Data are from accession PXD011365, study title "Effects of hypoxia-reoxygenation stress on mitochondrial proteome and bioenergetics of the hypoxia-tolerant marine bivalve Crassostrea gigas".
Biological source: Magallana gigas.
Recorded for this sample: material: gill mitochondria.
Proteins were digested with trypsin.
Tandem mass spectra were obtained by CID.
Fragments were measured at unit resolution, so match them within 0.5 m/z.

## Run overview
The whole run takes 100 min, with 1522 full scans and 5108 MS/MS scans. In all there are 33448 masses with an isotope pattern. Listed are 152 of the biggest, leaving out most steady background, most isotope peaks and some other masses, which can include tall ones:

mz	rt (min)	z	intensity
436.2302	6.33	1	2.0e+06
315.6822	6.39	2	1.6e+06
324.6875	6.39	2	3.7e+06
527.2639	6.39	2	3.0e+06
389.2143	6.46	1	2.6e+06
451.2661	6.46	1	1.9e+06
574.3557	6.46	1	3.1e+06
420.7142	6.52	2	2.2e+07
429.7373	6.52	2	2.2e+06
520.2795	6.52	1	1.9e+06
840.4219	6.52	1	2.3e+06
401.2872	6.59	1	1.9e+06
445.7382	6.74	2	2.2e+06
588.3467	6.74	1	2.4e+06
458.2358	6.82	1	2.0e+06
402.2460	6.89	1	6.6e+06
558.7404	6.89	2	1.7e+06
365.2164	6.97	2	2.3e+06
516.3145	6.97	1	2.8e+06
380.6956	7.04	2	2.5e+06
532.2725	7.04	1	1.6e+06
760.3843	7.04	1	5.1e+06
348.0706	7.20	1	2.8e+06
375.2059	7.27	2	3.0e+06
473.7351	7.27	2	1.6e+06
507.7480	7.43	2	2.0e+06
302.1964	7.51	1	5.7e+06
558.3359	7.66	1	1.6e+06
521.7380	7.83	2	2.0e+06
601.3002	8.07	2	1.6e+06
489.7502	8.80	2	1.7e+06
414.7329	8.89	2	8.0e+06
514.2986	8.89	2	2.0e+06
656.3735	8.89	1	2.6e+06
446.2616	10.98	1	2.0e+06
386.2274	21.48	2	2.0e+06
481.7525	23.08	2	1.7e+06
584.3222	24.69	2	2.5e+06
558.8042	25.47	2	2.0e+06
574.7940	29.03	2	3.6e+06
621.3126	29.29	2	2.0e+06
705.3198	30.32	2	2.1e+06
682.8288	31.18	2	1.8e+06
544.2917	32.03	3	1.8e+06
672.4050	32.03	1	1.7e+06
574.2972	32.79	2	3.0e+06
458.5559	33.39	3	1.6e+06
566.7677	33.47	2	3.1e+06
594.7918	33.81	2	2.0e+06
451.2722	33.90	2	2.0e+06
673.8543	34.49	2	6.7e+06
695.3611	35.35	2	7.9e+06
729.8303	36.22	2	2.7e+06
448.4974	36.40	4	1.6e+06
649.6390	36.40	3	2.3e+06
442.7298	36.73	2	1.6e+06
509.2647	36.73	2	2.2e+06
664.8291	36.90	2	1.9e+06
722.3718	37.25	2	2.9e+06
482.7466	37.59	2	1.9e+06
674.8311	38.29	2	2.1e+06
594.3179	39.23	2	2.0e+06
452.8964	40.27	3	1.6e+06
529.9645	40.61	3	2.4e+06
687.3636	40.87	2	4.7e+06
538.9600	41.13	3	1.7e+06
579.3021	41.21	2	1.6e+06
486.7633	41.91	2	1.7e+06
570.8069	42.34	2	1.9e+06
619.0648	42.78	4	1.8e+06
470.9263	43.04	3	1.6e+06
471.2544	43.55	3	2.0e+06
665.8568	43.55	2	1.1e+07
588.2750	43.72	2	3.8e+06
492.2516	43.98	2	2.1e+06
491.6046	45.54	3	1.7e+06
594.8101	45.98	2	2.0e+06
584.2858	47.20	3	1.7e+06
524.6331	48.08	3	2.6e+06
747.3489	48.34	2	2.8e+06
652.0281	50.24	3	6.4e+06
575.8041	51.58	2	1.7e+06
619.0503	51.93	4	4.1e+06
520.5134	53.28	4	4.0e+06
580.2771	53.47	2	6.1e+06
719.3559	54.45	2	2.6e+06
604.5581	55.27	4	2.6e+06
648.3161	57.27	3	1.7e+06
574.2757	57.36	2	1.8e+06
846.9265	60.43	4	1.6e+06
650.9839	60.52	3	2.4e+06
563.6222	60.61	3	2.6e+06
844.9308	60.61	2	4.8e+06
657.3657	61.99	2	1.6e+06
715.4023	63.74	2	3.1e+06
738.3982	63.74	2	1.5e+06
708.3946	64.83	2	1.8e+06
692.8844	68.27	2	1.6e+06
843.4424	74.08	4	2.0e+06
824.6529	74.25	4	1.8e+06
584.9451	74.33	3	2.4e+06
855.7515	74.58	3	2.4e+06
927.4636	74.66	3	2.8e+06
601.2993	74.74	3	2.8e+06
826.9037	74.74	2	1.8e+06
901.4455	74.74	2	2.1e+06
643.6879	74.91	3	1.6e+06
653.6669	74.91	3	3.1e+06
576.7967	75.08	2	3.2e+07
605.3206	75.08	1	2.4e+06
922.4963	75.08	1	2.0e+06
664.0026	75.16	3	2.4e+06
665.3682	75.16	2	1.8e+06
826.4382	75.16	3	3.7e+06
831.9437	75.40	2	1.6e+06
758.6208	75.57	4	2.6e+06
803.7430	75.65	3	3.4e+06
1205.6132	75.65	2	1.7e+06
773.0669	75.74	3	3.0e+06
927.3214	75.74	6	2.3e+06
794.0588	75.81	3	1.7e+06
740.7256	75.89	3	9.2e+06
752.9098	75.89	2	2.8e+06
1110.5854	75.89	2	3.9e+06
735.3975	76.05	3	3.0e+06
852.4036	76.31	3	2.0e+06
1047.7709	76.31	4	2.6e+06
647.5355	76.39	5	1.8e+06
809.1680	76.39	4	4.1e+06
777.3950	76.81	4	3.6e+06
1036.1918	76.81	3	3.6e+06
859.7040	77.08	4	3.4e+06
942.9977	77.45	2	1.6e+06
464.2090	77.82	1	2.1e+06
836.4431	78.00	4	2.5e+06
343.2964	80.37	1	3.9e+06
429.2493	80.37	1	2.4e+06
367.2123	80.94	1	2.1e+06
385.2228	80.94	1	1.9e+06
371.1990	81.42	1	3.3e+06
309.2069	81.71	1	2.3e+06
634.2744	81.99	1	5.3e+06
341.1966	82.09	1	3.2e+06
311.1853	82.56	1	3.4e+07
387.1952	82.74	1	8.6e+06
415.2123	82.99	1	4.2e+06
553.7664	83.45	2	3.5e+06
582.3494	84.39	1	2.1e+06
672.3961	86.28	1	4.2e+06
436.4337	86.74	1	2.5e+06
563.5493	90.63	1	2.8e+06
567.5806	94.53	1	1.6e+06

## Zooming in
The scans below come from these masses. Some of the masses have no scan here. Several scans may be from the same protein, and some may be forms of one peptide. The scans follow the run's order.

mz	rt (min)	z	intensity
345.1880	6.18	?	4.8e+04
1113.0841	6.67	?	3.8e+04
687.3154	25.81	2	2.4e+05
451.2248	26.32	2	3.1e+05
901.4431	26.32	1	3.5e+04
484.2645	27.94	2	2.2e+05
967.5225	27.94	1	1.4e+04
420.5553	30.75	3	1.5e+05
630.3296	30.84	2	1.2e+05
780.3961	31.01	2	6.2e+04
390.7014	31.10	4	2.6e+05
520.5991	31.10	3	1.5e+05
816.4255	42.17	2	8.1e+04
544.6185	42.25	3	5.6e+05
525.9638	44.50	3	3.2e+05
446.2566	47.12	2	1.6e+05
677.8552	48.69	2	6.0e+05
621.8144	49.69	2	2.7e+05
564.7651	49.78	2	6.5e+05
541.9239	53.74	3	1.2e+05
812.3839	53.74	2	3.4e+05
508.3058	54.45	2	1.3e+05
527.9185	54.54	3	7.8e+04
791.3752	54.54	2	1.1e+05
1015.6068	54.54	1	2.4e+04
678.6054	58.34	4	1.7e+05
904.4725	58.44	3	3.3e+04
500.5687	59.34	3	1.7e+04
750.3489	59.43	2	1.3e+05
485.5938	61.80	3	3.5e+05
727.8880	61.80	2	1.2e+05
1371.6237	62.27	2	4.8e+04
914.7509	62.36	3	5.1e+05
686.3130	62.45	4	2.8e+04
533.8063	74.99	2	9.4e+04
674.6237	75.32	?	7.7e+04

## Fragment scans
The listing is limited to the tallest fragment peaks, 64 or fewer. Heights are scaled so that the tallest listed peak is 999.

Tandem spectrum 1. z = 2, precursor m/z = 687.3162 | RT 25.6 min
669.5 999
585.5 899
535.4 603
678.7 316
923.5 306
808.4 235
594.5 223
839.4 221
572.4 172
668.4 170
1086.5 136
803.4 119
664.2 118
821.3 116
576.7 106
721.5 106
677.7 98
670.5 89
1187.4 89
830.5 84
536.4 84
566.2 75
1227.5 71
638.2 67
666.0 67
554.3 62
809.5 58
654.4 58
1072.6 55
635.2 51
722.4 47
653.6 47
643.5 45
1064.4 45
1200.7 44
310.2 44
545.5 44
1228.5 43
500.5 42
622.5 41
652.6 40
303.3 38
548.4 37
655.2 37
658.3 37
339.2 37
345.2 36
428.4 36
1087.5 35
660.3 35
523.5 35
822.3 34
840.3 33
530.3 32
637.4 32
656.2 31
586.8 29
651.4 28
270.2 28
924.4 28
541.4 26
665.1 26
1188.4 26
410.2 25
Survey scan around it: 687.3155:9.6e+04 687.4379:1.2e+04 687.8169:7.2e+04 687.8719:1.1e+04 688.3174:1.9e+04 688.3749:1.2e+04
Fragment assignments: 270.2 b3-18, 310.2 y2, 535.4 y4, 536.4 y4 iso1, 548.4 b5-18, 566.2 b5, 585.5 y10-18(2+), 594.5 y10(2+), 635.2 b6-18, 664.2 y5, 665.1 y5 iso1, 678.7 parent-18(2+), 721.5 y6, 722.4 y6 iso1, 808.4 y7, 809.5 y7 iso1, 821.3 b8-18, 822.3 b8-18 iso1, 839.4 b8, 840.3 b8 iso1, 923.5 y8, 924.4 y8 iso1, 1064.4 b10, 1086.5 y9, 1087.5 y9 iso1, 1187.4 y10, 1188.4 y10 iso1, 1227.5 b11, 1228.5 b11 iso1
Best match: VSTYDSGEPQYK - 0.99
From: Protocadherin Fat 4 (CGI_10011029, K1QB61, Magallana gigas)

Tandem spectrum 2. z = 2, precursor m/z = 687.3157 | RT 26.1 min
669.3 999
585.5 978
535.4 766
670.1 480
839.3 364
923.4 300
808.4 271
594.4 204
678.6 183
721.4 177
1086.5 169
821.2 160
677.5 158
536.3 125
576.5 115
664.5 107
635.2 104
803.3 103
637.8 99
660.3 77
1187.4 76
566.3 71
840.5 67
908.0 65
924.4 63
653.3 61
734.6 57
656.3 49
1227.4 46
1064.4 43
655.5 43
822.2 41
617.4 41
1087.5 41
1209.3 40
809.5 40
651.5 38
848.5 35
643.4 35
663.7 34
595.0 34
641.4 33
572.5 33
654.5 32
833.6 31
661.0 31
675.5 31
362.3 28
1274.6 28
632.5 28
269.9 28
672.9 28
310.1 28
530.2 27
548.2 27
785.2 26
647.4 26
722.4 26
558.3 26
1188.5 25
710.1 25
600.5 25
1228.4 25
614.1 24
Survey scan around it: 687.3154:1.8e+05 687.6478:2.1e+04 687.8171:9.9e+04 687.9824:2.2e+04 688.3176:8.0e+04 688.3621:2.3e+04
The same precursor as scan 1 and at about the same time. Recurring here: that scan's y2, y4, y5, y6, y7, y8, y9 and y10(2+).
Fragment assignments: 310.1 y2, 535.4 y4, 536.3 y4 iso1, 548.2 b5-18, 566.3 b5, 585.5 y10-18(2+), 594.4 y10(2+), 635.2 b6-18, 637.8 y11(2+), 647.4 y5-17, 653.3 b6, 664.5 y5, 678.6 parent-18(2+), 721.4 y6, 722.4 y6 iso1, 808.4 y7, 809.5 y7 iso1, 821.2 b8-18, 822.2 b8-18 iso1, 839.3 b8, 840.5 b8 iso1, 923.4 y8, 924.4 y8 iso1, 1064.4 b10, 1086.5 y9, 1087.5 y9 iso1, 1274.6 y11
Best match: VSTYDSGEPQYK - 0.99
From: Protocadherin Fat 4 (CGI_10011029, K1QB61, Magallana gigas)

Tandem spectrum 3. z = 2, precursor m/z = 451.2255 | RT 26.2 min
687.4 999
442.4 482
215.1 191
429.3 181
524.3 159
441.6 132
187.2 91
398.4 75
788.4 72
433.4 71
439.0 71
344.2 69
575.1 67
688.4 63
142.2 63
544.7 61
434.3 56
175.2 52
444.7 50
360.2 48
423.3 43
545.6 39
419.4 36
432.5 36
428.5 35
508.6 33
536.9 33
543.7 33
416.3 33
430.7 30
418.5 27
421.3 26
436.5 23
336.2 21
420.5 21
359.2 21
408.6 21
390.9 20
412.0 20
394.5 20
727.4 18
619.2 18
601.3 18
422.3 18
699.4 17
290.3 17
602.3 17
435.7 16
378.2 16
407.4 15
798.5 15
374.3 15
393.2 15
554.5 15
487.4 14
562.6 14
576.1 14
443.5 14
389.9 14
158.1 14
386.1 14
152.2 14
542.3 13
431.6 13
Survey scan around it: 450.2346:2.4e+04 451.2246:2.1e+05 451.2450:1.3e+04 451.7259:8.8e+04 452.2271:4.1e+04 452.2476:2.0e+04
Fragment assignments: 175.2 y1, 187.2 a2, 215.1 b2, 344.2 y5(2+), 360.2 b3-18, 421.3 a4, 442.4 parent-18(2+), 524.3 y4, 687.4 y5, 688.4 y5 iso1, 788.4 y6
Best match: ITYAYDR - 0.95
From: Protocadherin Fat 4 (CGI_10011029, K1QB61, Magallana gigas)

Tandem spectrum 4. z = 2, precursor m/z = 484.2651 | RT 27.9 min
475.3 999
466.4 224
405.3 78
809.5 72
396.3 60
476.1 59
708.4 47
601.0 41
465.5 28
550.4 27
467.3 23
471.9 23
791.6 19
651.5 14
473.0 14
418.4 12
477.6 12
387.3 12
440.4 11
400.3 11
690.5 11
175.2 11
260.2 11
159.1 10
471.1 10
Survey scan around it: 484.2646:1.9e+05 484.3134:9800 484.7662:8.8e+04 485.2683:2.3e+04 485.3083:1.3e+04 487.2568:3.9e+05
Fragment assignments: 159.1 b2, 175.2 y1, 260.2 b3, 387.3 y3, 396.3 y7-18(2+), 400.3 b5-18, 405.3 y7(2+), 475.3 parent-18(2+), 550.4 y4, 690.5 y6-18, 708.4 y6, 809.5 y7
Best match: SATGTYVLR - 0.99
From: Protocadherin Fat 4 (CGI_10011029, K1QB61, Magallana gigas)

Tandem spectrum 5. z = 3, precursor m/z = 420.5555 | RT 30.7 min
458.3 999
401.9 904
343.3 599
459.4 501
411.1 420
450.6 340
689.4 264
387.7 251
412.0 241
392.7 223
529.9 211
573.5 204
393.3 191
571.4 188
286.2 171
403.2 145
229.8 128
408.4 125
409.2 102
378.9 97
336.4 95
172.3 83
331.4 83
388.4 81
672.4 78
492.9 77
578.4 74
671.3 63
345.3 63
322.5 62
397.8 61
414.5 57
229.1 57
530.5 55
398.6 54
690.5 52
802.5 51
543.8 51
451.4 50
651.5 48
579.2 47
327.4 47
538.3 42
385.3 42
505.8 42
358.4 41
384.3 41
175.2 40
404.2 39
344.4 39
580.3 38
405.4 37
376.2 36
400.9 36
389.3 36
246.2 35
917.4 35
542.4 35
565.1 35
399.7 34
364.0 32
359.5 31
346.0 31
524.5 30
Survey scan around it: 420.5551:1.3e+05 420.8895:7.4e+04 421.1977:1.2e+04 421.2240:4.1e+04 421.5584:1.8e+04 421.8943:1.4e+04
Fragment assignments: 172.3 y3(2+), 175.2 y1, 229.8 y4(2+), 246.2 y2, 286.2 y5(2+), 336.4 b6-18(2+), 343.3 y3, 345.3 b6(2+), 392.7 b7-18(2+), 401.9 b7(2+), 403.2 y7(2+), 458.3 y4, 529.9 y9(2+), 542.4 b5, 571.4 y5, 573.5 y10(2+), 689.4 b6, 690.5 b6 iso1, 802.5 b7, 917.4 b8
Best match: NSRPSFIDPAR - 0.99
From: Protocadherin Fat 4 (CGI_10011029, K1QB61, Magallana gigas)

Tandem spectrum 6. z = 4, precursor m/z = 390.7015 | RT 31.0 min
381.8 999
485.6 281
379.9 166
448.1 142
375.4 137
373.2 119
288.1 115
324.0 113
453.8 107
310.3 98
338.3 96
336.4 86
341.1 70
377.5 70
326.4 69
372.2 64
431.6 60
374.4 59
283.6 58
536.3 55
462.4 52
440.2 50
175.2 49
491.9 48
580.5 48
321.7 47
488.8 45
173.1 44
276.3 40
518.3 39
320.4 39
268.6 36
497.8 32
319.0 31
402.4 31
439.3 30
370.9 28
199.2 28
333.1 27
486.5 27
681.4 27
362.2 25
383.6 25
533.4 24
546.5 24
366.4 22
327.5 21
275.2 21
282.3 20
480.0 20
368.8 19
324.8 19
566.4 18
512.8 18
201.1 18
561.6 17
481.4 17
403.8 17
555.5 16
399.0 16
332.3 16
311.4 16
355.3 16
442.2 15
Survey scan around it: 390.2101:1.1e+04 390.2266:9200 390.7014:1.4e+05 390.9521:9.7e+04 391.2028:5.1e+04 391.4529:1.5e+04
Fragment assignments: 175.2 y1, 310.3 a3, 338.3 y2 or b3, 439.3 y3, 536.3 y4, 681.4 b6
Best match: SLHLDDNKTPTYR - 0.99
From: Protocadherin Fat 4 (CGI_10011029, K1QB61, Magallana gigas)

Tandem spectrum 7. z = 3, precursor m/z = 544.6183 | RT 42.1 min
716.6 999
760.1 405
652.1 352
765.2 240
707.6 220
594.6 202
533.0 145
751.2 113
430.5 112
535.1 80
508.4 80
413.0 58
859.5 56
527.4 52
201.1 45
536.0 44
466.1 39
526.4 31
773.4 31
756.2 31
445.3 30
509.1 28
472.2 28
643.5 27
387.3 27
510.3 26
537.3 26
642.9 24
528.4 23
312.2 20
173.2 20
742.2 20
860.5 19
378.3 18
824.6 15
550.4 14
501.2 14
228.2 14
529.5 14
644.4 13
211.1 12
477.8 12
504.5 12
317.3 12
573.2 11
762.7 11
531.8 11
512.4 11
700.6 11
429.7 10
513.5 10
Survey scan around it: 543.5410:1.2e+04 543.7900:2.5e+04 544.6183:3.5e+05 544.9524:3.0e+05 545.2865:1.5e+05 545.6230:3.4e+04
Fragment assignments: 173.2 a2, 201.1 b2, 312.2 b3-18, 430.5 y7(2+), 445.3 b4, 508.4 y8(2+), 533.0 b10-18(2+), 535.1 y9-18(2+) or y9-17(2+), 594.6 y10(2+), 642.9 y11-18(2+), 652.1 y11(2+), 707.6 y12-18(2+), 716.6 y12(2+), 751.2 y13-18(2+) or y13-17(2+), 760.1 y13(2+), 773.4 b7, 859.5 y7, 860.5 y7 iso1
Best match: LSEDTARPPDYVLR - 0.99
From: Protocadherin Fat 4 (CGI_10011029, K1QB61, Magallana gigas)

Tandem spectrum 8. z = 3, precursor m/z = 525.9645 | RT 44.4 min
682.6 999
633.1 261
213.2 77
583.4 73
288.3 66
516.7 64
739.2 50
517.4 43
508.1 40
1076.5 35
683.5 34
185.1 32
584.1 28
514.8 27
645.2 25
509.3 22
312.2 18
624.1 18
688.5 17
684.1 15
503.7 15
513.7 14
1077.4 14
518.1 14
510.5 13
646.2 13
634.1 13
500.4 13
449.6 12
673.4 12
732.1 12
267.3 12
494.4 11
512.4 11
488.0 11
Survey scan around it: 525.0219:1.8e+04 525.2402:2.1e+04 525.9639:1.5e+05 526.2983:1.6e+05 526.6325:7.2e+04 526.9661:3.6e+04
Fragment assignments: 185.1 a2, 213.2 b2, 288.3 y2, 583.4 y10(2+), 633.1 y11(2+), 645.2 b12(2+), 682.6 y12(2+), 739.2 y13(2+), 1076.5 b10, 1077.4 b10 iso1
Best match: VLVVTYGTDKPDLR - 0.99
From: Protocadherin Fat 4 (CGI_10011029, K1QB61, Magallana gigas)

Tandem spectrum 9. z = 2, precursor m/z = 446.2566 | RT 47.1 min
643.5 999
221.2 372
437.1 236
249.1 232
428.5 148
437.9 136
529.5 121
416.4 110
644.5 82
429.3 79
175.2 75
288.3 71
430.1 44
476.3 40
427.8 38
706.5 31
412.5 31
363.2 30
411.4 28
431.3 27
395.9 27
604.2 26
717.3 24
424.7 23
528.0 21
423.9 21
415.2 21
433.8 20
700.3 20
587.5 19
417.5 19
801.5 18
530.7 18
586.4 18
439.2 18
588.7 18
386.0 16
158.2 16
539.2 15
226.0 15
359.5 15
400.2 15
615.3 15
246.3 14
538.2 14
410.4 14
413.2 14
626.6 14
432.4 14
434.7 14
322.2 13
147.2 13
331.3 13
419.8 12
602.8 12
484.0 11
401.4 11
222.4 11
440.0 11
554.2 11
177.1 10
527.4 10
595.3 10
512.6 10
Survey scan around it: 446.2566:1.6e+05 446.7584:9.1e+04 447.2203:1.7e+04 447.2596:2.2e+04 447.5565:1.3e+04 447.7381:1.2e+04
Fragment assignments: 175.2 y1, 221.2 a2, 249.1 b2, 288.3 y2, 363.2 b3, 395.9 y6(2+), 416.4 y3, 417.5 y3 iso1, 437.1 parent-18(2+), 476.3 b4, 529.5 y4, 604.2 b5, 643.5 y5, 644.5 y5 iso1, 717.3 b6
Best match: TFNLQLR - 0.99
From: Protocadherin Fat 4 (CGI_10011029, K1QB61, Magallana gigas)

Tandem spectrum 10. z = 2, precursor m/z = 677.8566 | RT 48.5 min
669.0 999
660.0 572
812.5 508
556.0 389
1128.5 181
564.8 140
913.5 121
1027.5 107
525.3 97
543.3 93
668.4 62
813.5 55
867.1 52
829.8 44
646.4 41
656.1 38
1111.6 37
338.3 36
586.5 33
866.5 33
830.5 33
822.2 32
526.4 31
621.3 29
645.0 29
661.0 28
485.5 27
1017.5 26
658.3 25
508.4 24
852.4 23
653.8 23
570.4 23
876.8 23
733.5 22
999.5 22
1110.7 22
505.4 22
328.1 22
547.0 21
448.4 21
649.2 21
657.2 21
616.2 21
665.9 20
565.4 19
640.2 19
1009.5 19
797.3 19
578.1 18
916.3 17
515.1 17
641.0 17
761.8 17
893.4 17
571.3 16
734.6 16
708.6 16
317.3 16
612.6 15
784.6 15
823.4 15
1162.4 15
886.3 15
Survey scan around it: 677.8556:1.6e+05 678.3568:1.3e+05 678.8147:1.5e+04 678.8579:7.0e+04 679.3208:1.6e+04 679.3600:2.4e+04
Fragment assignments: 328.1 b3, 338.3 y2, 525.3 b5-18, 543.3 b5, 556.0 y9-18(2+), 564.8 y9(2+), 669.0 parent-18(2+), 812.5 y6, 813.5 y6 iso1, 852.4 b8-18, 913.5 y7, 999.5 b9-18, 1017.5 b9, 1027.5 y8, 1111.6 y9-17, 1128.5 y9
Best match: LLTNTPETFYR - 0.99
From: Protocadherin Fat 4 (CGI_10011029, K1QB61, Magallana gigas)

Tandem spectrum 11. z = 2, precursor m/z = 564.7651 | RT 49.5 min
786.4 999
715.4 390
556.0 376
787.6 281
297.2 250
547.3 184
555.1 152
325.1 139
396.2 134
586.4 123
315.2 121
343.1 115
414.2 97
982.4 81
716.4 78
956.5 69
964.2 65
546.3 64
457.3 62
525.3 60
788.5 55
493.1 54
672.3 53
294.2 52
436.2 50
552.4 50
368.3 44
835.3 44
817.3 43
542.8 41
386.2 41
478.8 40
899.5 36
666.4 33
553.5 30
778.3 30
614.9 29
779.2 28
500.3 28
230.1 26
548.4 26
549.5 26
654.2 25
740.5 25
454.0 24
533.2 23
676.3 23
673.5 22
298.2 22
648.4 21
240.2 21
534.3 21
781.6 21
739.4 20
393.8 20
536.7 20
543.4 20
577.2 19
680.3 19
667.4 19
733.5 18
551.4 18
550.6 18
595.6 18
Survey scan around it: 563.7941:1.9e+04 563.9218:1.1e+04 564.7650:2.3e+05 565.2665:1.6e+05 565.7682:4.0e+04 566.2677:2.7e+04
Fragment assignments: 230.1 b3, 294.2 y2, 315.2 a4, 325.1 b4-18, 343.1 b4, 386.2 a5, 393.8 y6(2+), 396.2 b5-18, 414.2 b5, 457.3 y3, 478.8 y8(2+), 525.3 b6-18, 556.0 parent-18(2+), 586.4 y4, 672.3 b7, 673.5 b7 iso1, 715.4 y5, 716.4 y5 iso1, 786.4 y6, 787.6 y6 iso1, 817.3 b8-18, 835.3 b8, 899.5 y7, 956.5 y8, 982.4 b9
Best match: GDGLAEEYFK - 0.99
From: Protocadherin Fat 4 (CGI_10011029, K1QB61, Magallana gigas)

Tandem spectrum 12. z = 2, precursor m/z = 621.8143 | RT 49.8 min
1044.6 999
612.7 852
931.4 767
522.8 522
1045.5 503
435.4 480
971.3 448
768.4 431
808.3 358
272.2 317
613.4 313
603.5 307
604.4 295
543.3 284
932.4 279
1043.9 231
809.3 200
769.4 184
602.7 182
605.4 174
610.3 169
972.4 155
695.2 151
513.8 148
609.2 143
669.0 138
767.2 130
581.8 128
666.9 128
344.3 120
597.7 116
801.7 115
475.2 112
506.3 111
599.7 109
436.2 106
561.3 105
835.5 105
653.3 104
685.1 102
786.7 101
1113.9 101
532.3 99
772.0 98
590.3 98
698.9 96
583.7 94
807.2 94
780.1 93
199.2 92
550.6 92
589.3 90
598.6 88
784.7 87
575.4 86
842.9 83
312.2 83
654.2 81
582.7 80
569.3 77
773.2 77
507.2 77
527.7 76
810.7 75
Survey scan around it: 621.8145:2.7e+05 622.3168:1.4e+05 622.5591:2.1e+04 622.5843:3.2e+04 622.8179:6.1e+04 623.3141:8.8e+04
Fragment assignments: 199.2 b2, 272.2 y2, 312.2 b3, 435.4 y3, 436.2 y3 iso1, 475.2 b4, 522.8 y8(2+), 590.3 b5, 612.7 parent-18(2+), 653.3 y5, 768.4 y6, 769.4 y6 iso1, 808.3 b7, 809.3 b7 iso1, 931.4 y7, 932.4 y7 iso1, 971.3 b8, 972.4 b8 iso1, 1044.6 y8, 1045.5 y8 iso1
Best match: VVIYDSMYPR - 0.99
From: Protocadherin Fat 4 (CGI_10011029, K1QB61, Magallana gigas)

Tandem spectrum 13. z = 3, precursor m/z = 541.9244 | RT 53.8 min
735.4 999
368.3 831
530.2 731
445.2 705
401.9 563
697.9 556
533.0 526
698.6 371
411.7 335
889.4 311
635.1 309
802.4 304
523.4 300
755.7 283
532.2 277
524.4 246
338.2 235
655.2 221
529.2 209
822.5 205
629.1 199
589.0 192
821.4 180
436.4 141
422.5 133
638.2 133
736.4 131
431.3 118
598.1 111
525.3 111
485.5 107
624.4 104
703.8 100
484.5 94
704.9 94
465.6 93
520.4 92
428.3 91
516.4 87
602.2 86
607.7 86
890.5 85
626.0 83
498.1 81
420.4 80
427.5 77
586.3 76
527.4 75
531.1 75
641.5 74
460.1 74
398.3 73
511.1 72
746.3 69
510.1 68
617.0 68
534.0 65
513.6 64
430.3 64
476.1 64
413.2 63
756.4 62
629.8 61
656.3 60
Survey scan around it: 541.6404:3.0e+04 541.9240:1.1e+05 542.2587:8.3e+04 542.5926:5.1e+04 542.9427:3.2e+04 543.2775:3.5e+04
Fragment assignments: 338.2 y2, 368.3 y6(2+), 401.9 b7(2+), 411.7 y7(2+), 413.2 b4-17, 430.3 b4, 445.2 b8(2+), 485.5 y8(2+), 527.4 b5, 586.3 b11(2+), 598.1 y10(2+), 635.1 b12-18(2+), 638.2 y5, 655.2 b6, 656.3 b6 iso1, 735.4 y6, 736.4 y6 iso1, 755.7 y13(2+), 802.4 b7, 822.5 y7, 889.4 b8, 890.5 b8 iso1
Best match: NPFAPQFSPNADYR - 0.99
From: Protocadherin Fat 4 (CGI_10011029, K1QB61, Magallana gigas)

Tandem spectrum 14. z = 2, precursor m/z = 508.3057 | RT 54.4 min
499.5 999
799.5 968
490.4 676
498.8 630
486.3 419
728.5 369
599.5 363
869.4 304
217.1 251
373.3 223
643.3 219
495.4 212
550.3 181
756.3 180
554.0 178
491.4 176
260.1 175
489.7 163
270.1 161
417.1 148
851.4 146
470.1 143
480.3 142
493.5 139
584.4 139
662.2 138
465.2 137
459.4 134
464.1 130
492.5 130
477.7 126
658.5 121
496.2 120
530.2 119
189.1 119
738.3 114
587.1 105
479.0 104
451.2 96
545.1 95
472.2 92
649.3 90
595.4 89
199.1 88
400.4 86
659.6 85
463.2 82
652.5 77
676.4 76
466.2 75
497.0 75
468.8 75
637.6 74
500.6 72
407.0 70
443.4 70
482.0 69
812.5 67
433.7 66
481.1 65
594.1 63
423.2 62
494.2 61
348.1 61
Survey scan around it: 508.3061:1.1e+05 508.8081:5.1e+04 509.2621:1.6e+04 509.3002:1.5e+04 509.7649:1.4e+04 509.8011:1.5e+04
Fragment assignments: 189.1 a2, 199.1 b2-18, 217.1 b2, 260.1 y2 or a3, 270.1 b3-18, 373.3 y3, 400.4 y7(2+), 417.1 b4, 486.3 y4, 499.5 parent-18(2+), 530.2 b5, 599.5 y5, 643.3 b6, 728.5 y6, 738.3 b7-18, 799.5 y7, 869.4 b8
Best match: DTAEIILIK - 0.99
From: Protocadherin Fat 4 (CGI_10011029, K1QB61, Magallana gigas)

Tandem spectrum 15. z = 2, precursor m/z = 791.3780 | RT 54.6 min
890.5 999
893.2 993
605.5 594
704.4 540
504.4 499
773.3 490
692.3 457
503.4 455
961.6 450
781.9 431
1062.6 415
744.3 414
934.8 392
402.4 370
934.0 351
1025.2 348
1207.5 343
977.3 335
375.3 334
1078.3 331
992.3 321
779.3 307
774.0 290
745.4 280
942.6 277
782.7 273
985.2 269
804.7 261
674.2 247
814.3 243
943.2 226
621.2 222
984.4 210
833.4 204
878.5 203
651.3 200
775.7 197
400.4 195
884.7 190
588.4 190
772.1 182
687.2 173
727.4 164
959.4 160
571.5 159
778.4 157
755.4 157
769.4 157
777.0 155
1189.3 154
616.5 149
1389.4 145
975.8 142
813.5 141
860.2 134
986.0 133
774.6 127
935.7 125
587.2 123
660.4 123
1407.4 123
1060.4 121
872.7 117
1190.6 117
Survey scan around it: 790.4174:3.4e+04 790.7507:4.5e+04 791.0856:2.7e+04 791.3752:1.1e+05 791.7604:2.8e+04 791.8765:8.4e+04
Fragment assignments: 375.3 y3, 504.4 y4, 588.4 y5-17, 605.5 y5, 621.2 b5, 660.4 y12(2+), 692.3 b6, 704.4 y6, 781.9 parent-18(2+), 833.4 y7, 878.5 b8, 890.5 y8, 959.4 b9-18, 961.6 y9, 977.3 b9, 1062.6 y10, 1190.6 y11, 1207.5 b11
Best match: DFEQTAGEVTETVR - 0.99
From: UPF0451 protein C17orf61-like protein (CGI_10002519, K1PKR2, Magallana gigas)

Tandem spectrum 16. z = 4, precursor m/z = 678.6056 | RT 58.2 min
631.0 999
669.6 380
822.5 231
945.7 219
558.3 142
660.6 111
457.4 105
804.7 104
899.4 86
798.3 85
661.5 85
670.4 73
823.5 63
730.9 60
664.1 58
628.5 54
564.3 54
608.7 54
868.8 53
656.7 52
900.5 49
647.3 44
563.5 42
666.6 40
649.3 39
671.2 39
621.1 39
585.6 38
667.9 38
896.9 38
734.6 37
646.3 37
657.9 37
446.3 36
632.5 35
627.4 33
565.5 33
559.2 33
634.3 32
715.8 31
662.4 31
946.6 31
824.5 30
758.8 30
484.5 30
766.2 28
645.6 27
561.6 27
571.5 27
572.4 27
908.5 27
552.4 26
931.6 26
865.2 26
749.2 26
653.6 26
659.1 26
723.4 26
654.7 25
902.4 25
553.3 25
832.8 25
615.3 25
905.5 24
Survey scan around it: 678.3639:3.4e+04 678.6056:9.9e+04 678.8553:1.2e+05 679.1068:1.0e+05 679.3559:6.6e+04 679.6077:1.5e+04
Fragment assignments: 631.0 y18(3+), 723.4 b7, 798.3 b15(2+), 804.7 y15(2+), 822.5 b8, 823.5 b8 iso1, 945.7 y18(2+)
Best match: KPLTAPDVPGQFNMVVAATDSGRPSR - 0.99
From: Protocadherin Fat 4 (CGI_10011029, K1QB61, Magallana gigas)

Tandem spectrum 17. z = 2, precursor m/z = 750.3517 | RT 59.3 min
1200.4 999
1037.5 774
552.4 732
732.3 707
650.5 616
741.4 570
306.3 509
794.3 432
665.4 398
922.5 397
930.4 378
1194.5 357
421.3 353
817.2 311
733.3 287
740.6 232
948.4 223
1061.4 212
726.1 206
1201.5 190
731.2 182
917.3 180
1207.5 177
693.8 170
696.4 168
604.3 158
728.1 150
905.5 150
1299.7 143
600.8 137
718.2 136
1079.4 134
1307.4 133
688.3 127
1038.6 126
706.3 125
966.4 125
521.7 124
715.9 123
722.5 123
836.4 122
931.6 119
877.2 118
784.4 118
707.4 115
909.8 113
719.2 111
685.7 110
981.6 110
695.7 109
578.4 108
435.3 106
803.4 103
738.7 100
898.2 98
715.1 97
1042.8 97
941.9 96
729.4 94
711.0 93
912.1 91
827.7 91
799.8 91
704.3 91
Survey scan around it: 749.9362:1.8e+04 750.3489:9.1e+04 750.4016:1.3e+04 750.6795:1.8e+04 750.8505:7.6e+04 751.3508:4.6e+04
Fragment assignments: 306.3 y2, 421.3 y3, 435.3 a4, 552.4 y4, 578.4 b5, 600.8 y9(2+), 650.5 y10(2+), 665.4 y5, 688.3 b6-18, 706.3 b6, 741.4 parent-18(2+), 794.3 y6, 905.5 y7-17, 922.5 y7, 948.4 b8, 1037.5 y8, 1038.6 y8 iso1, 1079.4 b9, 1194.5 b10, 1200.4 y9, 1201.5 y9 iso1, 1299.7 y10
Best match: ISVYDQEIMDMR - 0.99
From: Protocadherin Fat 4 (CGI_10011029, K1QB61, Magallana gigas)

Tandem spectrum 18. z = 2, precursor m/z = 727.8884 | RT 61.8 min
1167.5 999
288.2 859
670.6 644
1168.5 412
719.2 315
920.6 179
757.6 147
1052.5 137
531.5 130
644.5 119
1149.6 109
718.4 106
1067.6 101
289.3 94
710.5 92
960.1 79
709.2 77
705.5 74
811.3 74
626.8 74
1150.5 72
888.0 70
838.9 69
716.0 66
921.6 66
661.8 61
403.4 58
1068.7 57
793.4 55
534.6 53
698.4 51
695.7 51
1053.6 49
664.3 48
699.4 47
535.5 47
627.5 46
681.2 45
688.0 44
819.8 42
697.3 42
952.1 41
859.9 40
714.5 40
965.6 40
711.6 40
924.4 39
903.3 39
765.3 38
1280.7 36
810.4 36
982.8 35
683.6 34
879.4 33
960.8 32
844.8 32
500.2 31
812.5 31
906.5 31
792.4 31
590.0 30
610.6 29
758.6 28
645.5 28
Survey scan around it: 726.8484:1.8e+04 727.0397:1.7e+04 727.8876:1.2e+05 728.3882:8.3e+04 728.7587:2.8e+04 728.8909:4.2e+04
Fragment assignments: 288.2 y2, 403.4 y3, 531.5 y4, 644.5 y5, 645.5 y5 iso1, 670.6 y11(2+), 681.2 b6-17, 698.4 b6, 719.2 parent-18(2+), 757.6 y6, 758.6 y6 iso1, 793.4 b7-18, 811.3 b7, 906.5 b8-18, 920.6 y7, 921.6 y7 iso1, 924.4 b8, 1052.5 b9, 1053.6 b9 iso1, 1067.6 y8, 1068.7 y8 iso1, 1149.6 b10-18, 1167.5 b10, 1168.5 b10 iso1, 1280.7 b11
Best match: DSGQFYLIKDLR - 0.99
From: Protocadherin Fat 4 (CGI_10011029, K1QB61, Magallana gigas)

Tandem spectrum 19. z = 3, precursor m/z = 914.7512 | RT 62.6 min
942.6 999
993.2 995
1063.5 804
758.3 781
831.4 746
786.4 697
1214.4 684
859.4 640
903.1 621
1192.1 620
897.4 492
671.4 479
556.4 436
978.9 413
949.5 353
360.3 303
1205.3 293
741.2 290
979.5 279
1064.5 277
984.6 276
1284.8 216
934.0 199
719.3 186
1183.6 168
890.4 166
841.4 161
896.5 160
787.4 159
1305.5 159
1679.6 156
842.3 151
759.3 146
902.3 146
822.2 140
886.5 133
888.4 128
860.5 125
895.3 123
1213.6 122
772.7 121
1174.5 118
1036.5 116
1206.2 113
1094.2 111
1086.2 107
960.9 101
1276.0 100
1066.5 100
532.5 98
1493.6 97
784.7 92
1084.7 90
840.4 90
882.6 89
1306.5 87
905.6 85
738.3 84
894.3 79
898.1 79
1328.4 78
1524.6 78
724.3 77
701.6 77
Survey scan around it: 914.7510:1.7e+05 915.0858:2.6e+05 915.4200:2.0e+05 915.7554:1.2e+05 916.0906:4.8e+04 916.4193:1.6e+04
Fragment assignments: 360.3 y3, 532.5 y9(2+), 556.4 y5, 671.4 y6, 719.3 y13(2+), 738.3 b14-18(2+), 758.3 b7, 759.3 b7 iso1, 786.4 y7, 787.4 y7 iso1, 831.4 b16-18(2+) or a8, 840.4 b16(2+), 841.4 b8-18, 859.4 b8, 860.5 b8 iso1, 888.4 b17-18(2+), 894.3 y16(2+), 897.4 b17(2+), 942.6 y17(2+), 949.5 y8, 978.9 b18(2+), 993.2 y18(2+), 1036.5 b19(2+), 1063.5 y9, 1064.5 y9 iso1, 1066.5 y19(2+), 1094.2 b20(2+), 1192.1 b22(2+), 1214.4 y22(2+), 1284.8 b24(2+), 1305.5 b12 or y24-18(2+), 1493.6 b14
Best match: NSNPPTFTPDSFSTSVNYDDPVGQR - 0.99
From: Protocadherin Fat 4 (CGI_10011029, K1QB61, Magallana gigas)

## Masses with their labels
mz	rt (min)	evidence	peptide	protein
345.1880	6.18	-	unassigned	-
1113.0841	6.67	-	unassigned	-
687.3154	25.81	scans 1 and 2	VSTYDSGEPQYK	Protocadherin Fat 4 (K1QB61)
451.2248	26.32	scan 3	ITYAYDR	Protocadherin Fat 4 (K1QB61)
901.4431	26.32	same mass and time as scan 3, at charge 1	ITYAYDR	Protocadherin Fat 4 (K1QB61)
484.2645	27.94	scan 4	SATGTYVLR	Protocadherin Fat 4 (K1QB61)
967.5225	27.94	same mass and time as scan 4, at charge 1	SATGTYVLR	Protocadherin Fat 4 (K1QB61)
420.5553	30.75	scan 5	NSRPSFIDPAR	Protocadherin Fat 4 (K1QB61)
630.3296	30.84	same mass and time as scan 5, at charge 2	NSRPSFIDPAR	Protocadherin Fat 4 (K1QB61)
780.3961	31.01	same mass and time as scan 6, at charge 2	SLHLDDNKTPTYR	Protocadherin Fat 4 (K1QB61)
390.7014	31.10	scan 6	SLHLDDNKTPTYR	Protocadherin Fat 4 (K1QB61)
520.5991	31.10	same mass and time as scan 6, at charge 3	SLHLDDNKTPTYR	Protocadherin Fat 4 (K1QB61)
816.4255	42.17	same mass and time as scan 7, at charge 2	LSEDTARPPDYVLR	Protocadherin Fat 4 (K1QB61)
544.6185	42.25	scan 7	LSEDTARPPDYVLR	Protocadherin Fat 4 (K1QB61)
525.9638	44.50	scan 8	VLVVTYGTDKPDLR	Protocadherin Fat 4 (K1QB61)
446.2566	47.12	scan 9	TFNLQLR	Protocadherin Fat 4 (K1QB61)
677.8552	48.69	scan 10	LLTNTPETFYR	Protocadherin Fat 4 (K1QB61)
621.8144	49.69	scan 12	VVIYDSMYPR	Protocadherin Fat 4 (K1QB61)
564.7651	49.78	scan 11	GDGLAEEYFK	Protocadherin Fat 4 (K1QB61)
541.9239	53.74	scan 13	NPFAPQFSPNADYR	Protocadherin Fat 4 (K1QB61)
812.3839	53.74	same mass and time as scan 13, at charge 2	NPFAPQFSPNADYR	Protocadherin Fat 4 (K1QB61)
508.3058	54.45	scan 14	DTAEIILIK	Protocadherin Fat 4 (K1QB61)
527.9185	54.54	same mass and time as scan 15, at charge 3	DFEQTAGEVTETVR	UPF0451 protein C17orf61-like protein (K1PKR2)
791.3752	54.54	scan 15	DFEQTAGEVTETVR	UPF0451 protein C17orf61-like protein (K1PKR2)
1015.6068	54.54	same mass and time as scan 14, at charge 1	DTAEIILIK	Protocadherin Fat 4 (K1QB61)
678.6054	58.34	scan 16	KPLTAPDVPGQFNMVVAATDSGRPSR	Protocadherin Fat 4 (K1QB61)
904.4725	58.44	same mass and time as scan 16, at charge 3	KPLTAPDVPGQFNMVVAATDSGRPSR	Protocadherin Fat 4 (K1QB61)
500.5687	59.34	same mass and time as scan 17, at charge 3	ISVYDQEIMDMR	Protocadherin Fat 4 (K1QB61)
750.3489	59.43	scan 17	ISVYDQEIMDMR	Protocadherin Fat 4 (K1QB61)
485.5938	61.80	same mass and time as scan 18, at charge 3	DSGQFYLIKDLR	Protocadherin Fat 4 (K1QB61)
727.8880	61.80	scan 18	DSGQFYLIKDLR	Protocadherin Fat 4 (K1QB61)
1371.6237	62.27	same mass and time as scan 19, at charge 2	NSNPPTFTPDSFSTSVNYDDPVGQR	Protocadherin Fat 4 (K1QB61)
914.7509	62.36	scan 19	NSNPPTFTPDSFSTSVNYDDPVGQR	Protocadherin Fat 4 (K1QB61)
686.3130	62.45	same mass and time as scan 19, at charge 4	NSNPPTFTPDSFSTSVNYDDPVGQR	Protocadherin Fat 4 (K1QB61)
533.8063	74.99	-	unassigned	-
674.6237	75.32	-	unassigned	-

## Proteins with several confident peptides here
- Scans 1, 2, 3, 4, 5, 6, 7, 8, 9, 10, 11, 12, 13, 14, 16, 17, 18 and 19: 17 peptides of Protocadherin Fat 4 (CGI_10011029, K1QB61, Magallana gigas). These scans cover residues 3154-3160, 3502-3513, 3712-3721, 3735-3748, 3804-3814, 4004-4015, 4335-4346, 4415-4423, 4432-4438, 4533-4541, 4633-4658, 4769-4793, 4955-4968, 5445-5458, 5482-5492, 5633-5642 and 5654-5666 of its 6554 residues.